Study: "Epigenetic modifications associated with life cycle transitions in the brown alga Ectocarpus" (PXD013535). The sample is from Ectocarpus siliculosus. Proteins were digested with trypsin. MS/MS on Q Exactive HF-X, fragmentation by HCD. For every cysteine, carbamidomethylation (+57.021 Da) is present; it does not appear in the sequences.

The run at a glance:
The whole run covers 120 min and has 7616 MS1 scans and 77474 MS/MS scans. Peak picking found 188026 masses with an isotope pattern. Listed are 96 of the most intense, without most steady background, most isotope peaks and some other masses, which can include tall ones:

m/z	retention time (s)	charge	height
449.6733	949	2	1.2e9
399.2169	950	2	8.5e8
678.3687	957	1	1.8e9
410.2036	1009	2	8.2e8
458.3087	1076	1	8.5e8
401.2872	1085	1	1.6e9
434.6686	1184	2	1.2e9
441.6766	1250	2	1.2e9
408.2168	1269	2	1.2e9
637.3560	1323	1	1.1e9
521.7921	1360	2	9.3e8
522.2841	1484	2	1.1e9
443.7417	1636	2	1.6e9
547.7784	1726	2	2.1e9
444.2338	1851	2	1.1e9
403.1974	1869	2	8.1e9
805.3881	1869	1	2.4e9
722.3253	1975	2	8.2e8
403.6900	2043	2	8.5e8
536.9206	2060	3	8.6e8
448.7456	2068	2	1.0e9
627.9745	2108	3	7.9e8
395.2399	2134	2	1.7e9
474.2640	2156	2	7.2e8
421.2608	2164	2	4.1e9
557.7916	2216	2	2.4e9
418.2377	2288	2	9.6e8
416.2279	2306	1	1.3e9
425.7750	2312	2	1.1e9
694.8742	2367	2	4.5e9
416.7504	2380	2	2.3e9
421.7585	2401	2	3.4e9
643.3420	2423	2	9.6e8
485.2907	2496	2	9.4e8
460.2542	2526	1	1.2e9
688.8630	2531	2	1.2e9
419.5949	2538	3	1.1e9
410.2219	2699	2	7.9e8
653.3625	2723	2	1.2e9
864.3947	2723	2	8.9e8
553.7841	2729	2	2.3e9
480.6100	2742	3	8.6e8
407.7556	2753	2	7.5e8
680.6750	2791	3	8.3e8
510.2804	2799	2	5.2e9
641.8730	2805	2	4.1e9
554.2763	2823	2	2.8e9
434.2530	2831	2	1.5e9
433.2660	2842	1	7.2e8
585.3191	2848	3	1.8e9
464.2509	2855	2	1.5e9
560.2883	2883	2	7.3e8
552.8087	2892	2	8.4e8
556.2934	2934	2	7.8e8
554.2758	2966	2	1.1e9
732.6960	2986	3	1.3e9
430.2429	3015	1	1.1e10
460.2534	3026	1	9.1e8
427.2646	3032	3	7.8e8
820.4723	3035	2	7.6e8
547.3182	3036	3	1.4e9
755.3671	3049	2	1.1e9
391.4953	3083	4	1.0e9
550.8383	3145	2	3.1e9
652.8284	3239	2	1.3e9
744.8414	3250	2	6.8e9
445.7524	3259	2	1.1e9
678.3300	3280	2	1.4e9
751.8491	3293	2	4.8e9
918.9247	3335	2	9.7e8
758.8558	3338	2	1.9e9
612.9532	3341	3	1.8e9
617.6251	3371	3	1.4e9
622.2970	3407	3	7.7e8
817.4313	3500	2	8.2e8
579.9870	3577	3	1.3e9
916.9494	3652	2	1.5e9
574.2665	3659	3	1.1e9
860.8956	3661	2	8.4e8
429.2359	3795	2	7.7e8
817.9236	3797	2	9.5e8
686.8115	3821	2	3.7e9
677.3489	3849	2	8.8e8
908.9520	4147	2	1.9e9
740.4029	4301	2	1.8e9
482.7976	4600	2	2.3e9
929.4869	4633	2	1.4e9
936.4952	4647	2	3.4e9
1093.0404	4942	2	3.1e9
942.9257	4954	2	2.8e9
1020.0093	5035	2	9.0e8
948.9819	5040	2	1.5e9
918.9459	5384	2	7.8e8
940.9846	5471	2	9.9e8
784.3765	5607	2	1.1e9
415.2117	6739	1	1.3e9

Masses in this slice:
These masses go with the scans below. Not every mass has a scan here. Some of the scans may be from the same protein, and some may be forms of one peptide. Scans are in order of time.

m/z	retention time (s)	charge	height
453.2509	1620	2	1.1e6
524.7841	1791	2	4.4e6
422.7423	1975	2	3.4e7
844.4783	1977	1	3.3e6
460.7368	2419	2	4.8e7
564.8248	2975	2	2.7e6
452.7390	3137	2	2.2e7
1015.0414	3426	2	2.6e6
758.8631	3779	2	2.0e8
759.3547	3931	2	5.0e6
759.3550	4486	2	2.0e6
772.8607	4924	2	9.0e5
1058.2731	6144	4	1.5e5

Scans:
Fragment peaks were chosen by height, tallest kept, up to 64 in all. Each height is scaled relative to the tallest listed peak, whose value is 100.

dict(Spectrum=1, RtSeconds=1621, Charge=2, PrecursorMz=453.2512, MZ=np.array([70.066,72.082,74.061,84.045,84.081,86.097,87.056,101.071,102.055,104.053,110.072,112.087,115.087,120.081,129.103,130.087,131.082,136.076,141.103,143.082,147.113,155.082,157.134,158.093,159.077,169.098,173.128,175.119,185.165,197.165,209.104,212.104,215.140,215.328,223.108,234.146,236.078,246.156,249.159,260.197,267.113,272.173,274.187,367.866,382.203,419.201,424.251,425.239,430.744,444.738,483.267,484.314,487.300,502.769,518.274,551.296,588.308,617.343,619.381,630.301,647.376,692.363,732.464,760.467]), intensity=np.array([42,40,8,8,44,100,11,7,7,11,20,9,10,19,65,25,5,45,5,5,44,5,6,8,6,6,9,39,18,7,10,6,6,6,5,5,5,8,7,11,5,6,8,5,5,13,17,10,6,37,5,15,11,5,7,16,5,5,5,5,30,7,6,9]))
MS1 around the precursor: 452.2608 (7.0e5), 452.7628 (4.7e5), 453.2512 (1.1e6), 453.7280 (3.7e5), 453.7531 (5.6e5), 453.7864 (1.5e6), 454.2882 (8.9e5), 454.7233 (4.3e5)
Peptide candidates: {"RFDVVNR": "90%"}
Annotated peaks:
mz,ion
72.08,imm(V)
175.12,y1
444.74,parent-17^2
120.08,imm(F)
419.20,b3
487.30,y4
87.06,imm(N)
112.09,imm(R-17)
158.09,y1-17
518.27,b4
617.34,b5

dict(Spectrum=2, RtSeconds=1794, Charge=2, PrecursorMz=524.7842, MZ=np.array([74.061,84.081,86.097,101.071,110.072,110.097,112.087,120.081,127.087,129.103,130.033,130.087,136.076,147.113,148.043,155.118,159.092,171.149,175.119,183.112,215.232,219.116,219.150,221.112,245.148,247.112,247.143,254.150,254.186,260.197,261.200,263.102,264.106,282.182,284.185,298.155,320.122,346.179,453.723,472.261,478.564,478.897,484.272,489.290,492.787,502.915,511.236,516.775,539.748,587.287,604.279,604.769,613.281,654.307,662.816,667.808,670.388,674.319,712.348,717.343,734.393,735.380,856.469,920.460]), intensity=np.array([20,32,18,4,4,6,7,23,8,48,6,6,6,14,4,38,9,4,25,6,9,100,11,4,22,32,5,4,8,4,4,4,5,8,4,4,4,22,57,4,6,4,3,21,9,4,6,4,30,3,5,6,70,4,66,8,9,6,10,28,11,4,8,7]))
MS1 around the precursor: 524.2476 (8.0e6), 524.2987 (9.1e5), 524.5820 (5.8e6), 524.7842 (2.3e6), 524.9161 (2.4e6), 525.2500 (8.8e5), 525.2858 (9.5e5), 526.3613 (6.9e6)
Peptide candidates: {"KWGGGVM[+15.9949]GLK": "90%"}
Annotated peaks:
mz,ion
129.10,y1-18
84.08,imm(K-17)
86.10,imm(L/I)
147.11,y1
734.39,y8
670.39,y8-64
159.09,imm(W)
492.79,parent-64^2
856.47,y9-64
920.46,y9
130.09,y1-17
298.16,b2-17
260.20,y2

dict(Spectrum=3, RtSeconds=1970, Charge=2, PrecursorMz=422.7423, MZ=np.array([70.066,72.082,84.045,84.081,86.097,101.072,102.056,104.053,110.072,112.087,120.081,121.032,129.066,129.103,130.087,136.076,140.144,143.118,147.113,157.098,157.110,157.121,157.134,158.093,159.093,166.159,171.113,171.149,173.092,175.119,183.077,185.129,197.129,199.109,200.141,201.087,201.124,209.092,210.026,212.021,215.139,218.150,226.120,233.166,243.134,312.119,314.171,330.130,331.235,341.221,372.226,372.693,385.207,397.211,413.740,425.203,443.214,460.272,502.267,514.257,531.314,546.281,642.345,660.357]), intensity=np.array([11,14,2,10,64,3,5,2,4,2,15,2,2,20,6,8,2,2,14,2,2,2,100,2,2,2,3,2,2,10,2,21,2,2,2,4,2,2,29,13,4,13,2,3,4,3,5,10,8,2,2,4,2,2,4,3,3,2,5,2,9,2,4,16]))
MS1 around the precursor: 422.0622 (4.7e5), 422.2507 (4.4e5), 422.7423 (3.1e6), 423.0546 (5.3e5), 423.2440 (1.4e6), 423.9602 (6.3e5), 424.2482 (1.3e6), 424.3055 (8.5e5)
Peptide candidates: {"AIEAELAK": "95%", "ALEAELAK": "5%"}
Annotated peaks (first sequence):
mz,ion
157.13,a2
86.10,imm(L/I)
185.13,b2
129.10,y1-18
660.36,y6
147.11,y1
218.15,y2
330.13,int EAE
84.08,imm(K-17)
531.31,y5
331.24,y3
130.09,y1-17
102.06,imm(E)
314.17,b3
642.35,y6-18
201.09,int EA
413.74,parent-18^2
215.14,int IE-28
243.13,int IE
312.12,int EAE-18
443.21,int IEAE
385.21,b4
460.27,y4
84.05,imm(E-18)
173.09,int EA-28
183.08,int EA-18
200.14,y2-18
201.12,y2-17

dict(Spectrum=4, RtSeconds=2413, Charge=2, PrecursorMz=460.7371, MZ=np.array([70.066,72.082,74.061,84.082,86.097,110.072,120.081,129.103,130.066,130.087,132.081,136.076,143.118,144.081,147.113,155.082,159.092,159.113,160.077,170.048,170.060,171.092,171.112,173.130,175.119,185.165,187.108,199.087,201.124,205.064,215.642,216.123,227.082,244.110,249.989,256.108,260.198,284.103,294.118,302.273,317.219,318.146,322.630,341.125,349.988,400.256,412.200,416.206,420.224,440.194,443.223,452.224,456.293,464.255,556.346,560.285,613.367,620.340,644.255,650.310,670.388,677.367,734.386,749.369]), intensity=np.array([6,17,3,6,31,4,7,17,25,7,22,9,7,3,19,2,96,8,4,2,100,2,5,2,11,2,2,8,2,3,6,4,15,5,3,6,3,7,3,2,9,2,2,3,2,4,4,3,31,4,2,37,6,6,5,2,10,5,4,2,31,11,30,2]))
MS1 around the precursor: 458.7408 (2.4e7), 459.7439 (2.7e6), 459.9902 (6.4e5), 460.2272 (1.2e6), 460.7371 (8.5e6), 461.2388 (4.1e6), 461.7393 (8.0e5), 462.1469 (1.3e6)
Against scan 2, the neutral mass is about 128.09 Da lighter. Shared peaks include that scan's y1, y2 and y8.
Peptide candidates: {"WGGGVM[+15.9949]GLK": "99%"}
Annotated peaks:
mz,ion
159.09,imm(W)
452.22,parent-17^2
86.10,imm(L/I)
670.39,y8-64
734.39,y8
147.11,y1
129.10,y1-18
72.08,imm(V)
677.37,y7
613.37,y7-64
317.22,y3
130.09,y1-17
464.26,y4
84.08,imm(K-17)
620.34,y6
556.35,y6-64
244.11,b2
400.26,y4-64
260.20,y2
318.15,int M[+15.9949]GL

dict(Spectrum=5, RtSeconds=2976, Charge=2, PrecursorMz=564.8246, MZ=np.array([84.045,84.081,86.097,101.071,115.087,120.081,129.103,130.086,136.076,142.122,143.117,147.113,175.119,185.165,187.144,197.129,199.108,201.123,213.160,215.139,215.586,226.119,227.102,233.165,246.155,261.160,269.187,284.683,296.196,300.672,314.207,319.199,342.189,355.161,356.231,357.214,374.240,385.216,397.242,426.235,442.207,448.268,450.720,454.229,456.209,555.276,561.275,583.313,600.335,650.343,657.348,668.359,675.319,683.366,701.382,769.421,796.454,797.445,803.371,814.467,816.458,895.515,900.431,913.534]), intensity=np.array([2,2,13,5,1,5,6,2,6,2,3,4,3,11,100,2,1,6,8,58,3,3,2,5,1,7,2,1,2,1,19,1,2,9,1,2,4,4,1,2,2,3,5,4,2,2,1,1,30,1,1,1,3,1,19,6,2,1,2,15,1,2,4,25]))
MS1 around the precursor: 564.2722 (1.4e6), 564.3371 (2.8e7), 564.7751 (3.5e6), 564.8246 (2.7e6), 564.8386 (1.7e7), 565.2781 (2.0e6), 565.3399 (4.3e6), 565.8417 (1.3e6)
Peptide candidates: {"LFVPGGNTPVK": "35%"}
Annotated peaks:
mz,ion
86.10,imm(L/I)
261.16,b2
129.10,y1-18
769.42,y8
120.08,imm(F)
233.17,a2
147.11,y1
385.22,y8^2
84.08,imm(K-17)
426.24,y9-17^2
130.09,y1-17
Further peaks fit a co-eluting peptide: TIVLTPEQVK/2 at m/z 564.34, with b2 215.14, b3 314.21, y3 374.24, y5 600.34, y6 701.38, y7 814.47, y8 913.53

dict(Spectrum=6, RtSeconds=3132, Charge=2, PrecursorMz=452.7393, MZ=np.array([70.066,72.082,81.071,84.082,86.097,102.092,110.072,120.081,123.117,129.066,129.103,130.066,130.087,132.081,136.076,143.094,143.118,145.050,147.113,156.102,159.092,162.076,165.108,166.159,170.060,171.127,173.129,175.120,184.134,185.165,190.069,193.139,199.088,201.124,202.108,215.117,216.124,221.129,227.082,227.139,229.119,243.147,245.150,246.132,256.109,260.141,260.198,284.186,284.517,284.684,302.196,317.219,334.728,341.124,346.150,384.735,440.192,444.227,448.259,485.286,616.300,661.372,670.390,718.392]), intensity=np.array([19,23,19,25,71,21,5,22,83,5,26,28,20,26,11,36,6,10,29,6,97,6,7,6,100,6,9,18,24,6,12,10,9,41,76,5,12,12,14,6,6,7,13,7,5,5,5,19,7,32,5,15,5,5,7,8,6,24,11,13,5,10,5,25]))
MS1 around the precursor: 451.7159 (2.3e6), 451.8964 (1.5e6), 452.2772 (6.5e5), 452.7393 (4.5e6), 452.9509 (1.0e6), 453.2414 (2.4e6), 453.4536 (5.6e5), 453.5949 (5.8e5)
Relative to scan 4, this peptide measures about 16.00 Da lighter. The peaks in common include that scan's y1, y2 and y3. Moved by the same mass: that scan's y4 to 448.26, y7 to 661.37, y8 to 718.39.
Peptide candidates: {"WGGGVMGLK": "99%"}
Annotated peaks:
mz,ion
159.09,imm(W)
86.10,imm(L/I)
147.11,y1
129.10,y1-18
718.39,y8
84.08,imm(K-17)
444.23,parent-17^2
72.08,imm(V)
130.09,y1-17
317.22,y3
448.26,y4
661.37,y7
260.20,y2

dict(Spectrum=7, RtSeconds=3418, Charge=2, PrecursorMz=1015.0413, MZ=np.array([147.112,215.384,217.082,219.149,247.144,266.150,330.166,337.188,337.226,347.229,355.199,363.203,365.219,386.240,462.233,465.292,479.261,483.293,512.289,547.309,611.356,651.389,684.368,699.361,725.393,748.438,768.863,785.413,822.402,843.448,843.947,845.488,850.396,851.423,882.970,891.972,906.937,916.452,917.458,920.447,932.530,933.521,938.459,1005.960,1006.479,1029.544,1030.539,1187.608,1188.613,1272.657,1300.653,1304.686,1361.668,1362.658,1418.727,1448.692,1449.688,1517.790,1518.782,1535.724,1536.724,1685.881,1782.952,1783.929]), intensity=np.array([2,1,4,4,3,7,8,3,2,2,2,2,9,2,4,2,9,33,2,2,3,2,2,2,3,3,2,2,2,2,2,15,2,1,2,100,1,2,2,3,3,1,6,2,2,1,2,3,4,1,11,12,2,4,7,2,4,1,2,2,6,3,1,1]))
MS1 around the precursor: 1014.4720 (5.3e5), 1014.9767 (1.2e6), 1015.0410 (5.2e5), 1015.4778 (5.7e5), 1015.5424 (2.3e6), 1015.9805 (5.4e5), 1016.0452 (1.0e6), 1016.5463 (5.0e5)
Peptide candidates: unassigned

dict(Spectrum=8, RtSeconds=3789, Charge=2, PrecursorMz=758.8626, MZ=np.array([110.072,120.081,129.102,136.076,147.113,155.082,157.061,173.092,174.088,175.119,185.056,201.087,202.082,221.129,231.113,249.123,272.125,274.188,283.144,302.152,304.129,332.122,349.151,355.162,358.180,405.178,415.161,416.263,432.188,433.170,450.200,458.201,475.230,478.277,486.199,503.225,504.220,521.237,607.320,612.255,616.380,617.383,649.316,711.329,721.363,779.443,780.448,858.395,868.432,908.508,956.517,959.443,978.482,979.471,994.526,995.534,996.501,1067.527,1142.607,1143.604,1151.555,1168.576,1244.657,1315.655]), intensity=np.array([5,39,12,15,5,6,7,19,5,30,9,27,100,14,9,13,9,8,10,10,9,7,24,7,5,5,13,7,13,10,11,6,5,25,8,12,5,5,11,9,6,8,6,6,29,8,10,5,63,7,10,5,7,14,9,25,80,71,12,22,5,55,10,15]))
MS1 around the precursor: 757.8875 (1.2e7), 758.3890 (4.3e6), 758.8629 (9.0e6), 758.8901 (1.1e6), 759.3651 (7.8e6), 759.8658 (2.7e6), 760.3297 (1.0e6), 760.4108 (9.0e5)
Peptide candidates: {"SNFTAQFNEGFVR": "99%"}
Annotated peaks:
mz,ion
202.08,b2
1067.53,y9
868.43,y7
1168.58,y10
120.08,imm(F)
175.12,y1
721.36,y6
478.28,y4
349.15,b3
173.09,int TA
1315.66,y11
979.47,y8-17
221.13,int FT-28
432.19,b4-18
249.12,int FT
503.23,b5-18
607.32,y5
450.20,b4
433.17,b4-17
185.06,b2-17
231.11,int FT-18
274.19,y2
332.12,b3-17
978.48,y8-18
649.32,y11-18^2
155.08,int TA-18
521.24,b5
1151.56,y10-17
174.09,a2
Further peaks fit a co-eluting peptide: AEATFSQYSIQLR/2 at m/z 757.39, with b2 201.09, b3 272.13, y3 416.26, y5 616.38, y6 779.44, y8 994.53

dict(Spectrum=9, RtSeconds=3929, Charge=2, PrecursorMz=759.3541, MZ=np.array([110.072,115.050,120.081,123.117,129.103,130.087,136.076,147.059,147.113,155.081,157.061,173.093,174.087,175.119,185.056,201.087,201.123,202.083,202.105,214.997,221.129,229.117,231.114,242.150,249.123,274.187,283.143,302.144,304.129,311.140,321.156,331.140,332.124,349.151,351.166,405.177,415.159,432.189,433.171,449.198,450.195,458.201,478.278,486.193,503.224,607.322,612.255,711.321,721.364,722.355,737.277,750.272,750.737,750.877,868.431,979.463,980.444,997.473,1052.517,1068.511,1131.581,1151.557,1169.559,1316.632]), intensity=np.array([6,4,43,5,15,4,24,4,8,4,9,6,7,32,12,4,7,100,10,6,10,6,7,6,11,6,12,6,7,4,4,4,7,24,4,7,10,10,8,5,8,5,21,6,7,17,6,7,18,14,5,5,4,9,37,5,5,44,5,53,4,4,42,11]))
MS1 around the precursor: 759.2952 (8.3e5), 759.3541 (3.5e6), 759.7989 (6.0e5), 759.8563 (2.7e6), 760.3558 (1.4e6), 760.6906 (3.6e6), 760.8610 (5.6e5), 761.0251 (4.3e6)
Against scan 8, this peptide measures about 0.98 Da heavier. The peaks in common include scan 8's b3, b4, y1, y2, y4, y5, y6 and y7. Moved by the same mass: scan 8's y9 to 1068.51, y10 to 1169.56, y11 to 1316.63.
Peptide candidates: {"SNFTAQ[+0.9840]FNEGFVR": "99%"}
Annotated peaks:
mz,ion
202.08,b2
1068.51,y9
997.47,y8
120.08,imm(F)
1169.56,y10
868.43,y7
175.12,y1
349.15,b3
478.28,y4
721.36,y6
607.32,y5
185.06,b2-17
249.12,int FT
1316.63,y11
221.13,int FT-28
432.19,b4-18
450.20,b4
433.17,b4-17
503.22,b5-18
174.09,a2
332.12,b3-17
231.11,int FT-18
274.19,y2
173.09,int TA
979.46,y8-18
980.44,y8-17
331.14,b3-18
201.09,int AQ[+0.9840]
1151.56,y10-18
155.08,int TA-18
321.16,a3

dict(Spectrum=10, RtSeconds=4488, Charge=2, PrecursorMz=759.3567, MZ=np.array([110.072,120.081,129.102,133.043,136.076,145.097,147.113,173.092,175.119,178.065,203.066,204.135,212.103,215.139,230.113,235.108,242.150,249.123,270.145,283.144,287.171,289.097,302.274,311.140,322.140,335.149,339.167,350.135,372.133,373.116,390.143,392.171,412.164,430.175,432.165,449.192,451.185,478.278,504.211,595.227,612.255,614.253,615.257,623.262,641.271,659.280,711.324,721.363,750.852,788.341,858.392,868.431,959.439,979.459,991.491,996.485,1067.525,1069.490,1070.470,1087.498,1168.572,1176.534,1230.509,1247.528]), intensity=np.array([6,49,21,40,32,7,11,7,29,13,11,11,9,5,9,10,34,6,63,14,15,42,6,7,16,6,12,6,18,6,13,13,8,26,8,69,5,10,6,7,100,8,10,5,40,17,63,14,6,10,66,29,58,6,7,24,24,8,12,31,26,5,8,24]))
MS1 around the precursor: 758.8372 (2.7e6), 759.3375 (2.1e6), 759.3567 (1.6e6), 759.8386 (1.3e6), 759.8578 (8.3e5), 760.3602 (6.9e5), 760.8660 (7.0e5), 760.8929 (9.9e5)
The same precursor as scan 9, but 9 min later. A modification may sit on another residue here, which would move the fragments between the two sites. The peaks in common include that scan's y1, y4, y6 and y7.
Peptide candidates: {"SN[+0.9840]FTAQFNEGFVR": "98%"}
Annotated peaks:
mz,ion
120.08,imm(F)
868.43,y7
175.12,y1
1168.57,y10
996.49,y8
1067.53,y9
322.14,a3
721.36,y6
203.07,b2
478.28,y4
979.46,y8-17
504.21,b5-18
350.14,b3
451.19,b4

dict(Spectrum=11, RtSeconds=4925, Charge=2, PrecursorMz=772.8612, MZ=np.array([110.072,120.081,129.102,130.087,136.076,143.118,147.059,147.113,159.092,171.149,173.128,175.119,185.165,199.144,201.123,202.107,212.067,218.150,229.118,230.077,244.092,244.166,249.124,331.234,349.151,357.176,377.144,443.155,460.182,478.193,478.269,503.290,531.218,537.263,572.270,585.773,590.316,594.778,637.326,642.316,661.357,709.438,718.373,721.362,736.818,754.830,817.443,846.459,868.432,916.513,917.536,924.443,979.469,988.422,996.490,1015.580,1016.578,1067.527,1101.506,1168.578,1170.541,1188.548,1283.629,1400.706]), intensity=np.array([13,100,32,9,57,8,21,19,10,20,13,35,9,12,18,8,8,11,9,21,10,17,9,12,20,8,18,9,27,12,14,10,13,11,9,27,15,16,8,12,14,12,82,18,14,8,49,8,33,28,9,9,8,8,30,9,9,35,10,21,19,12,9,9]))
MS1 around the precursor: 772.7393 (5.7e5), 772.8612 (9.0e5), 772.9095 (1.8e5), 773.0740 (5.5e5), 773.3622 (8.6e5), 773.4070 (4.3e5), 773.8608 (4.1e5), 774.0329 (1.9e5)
Relative to scan 8, this peptide measures about 28.00 Da heavier. Shared peaks include that scan's y1, y6, y7, y9 and y10. Shifted by that mass: that scan's b2 to 230.08, b3 to 377.14, b4 to 478.19.
Peptide candidates: {"[+27.9949]-SNFTAQFNEGFVR": "85%"}
Annotated peaks:
mz,ion
120.08,imm(F)
175.12,y1
1067.53,y9
868.43,y7
996.49,y8
460.18,b4-18
1168.58,y10
230.08,b2
349.15,a3
721.36,y6
377.14,b3
531.22,b5-18
478.19,b4
979.47,y8-17
212.07,b2-18

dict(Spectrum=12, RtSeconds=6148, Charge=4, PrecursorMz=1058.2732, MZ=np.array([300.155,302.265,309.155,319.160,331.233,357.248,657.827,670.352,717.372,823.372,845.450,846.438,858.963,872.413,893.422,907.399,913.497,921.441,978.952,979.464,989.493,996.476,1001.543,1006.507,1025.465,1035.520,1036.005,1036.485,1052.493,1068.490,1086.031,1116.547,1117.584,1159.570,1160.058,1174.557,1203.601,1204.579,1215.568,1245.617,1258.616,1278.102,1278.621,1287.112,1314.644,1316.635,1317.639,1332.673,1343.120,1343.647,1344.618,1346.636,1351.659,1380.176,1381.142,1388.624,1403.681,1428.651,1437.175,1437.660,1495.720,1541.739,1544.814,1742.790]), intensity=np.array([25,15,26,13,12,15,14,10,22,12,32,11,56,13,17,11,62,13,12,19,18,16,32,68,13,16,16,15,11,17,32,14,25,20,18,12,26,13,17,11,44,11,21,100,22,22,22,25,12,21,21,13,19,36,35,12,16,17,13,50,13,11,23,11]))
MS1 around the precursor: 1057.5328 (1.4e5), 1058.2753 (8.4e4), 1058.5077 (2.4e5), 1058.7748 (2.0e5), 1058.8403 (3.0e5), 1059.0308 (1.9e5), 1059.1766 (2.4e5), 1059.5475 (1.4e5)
Peptide candidates: {"HNWIIDNLPAASLVPVEGEDATQTYYSQGFPVGEVIDGK": "90%"}
Annotated peaks:
mz,ion
1006.51,b8
913.50,y9
1086.03,b20^2
1117.58,y11
1332.67,b12
1544.81,b14
717.37,y7
1314.64,b12-18
1343.65,y25^2
989.49,b8-17
893.42,b7
657.83,b12-18^2
1495.72,y14
319.16,y3
1278.10,b24-17^2
1245.62,b11

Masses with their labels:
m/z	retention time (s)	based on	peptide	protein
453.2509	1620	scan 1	RFDVVNR	SGNH hydrolase-type esterase domain-containing protein (D7FM38)
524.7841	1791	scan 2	KWGGGVM[+15.9949]GLK	60S ribosomal protein L7a (D8LN40)
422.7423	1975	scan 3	AIEAELAK	60S ribosomal protein L7a (D8LN40)
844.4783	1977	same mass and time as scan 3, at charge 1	AIEAELAK	60S ribosomal protein L7a (D8LN40)
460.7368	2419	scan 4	WGGGVM[+15.9949]GLK	60S ribosomal protein L7a (D8LN40)
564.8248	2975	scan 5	LFVPGGNTPVK (only a guess)	SGNH hydrolase-type esterase domain-containing protein (D7FM38), if the peptide is right
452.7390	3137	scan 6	WGGGVMGLK	60S ribosomal protein L7a (D8LN40)
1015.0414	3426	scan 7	unknown	-
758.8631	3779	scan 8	SNFTAQFNEGFVR	60S ribosomal protein L7a (D8LN40)
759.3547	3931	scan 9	SNFTAQ[+0.9840]FNEGFVR	60S ribosomal protein L7a (D8LN40)
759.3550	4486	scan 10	SN[+0.9840]FTAQFNEGFVR	60S ribosomal protein L7a (D8LN40)
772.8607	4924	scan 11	[+27.9949]-SNFTAQFNEGFVR	60S ribosomal protein L7a (D8LN40)
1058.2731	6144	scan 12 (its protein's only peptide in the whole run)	HNWIIDNLPAASLVPVEGEDATQTYYSQGFPVGEVIDGK	Transmembrane 9 superfamily member (D7G926) (rests on one peptide)

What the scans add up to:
- Scans 2, 3, 4, 6, 8, 9, 10 and 11: 4 peptides of 60S ribosomal protein L7a (Esi_0043_0040, D8LN40). These scans cover residues 212-234 and 245-252 of its 256 residues.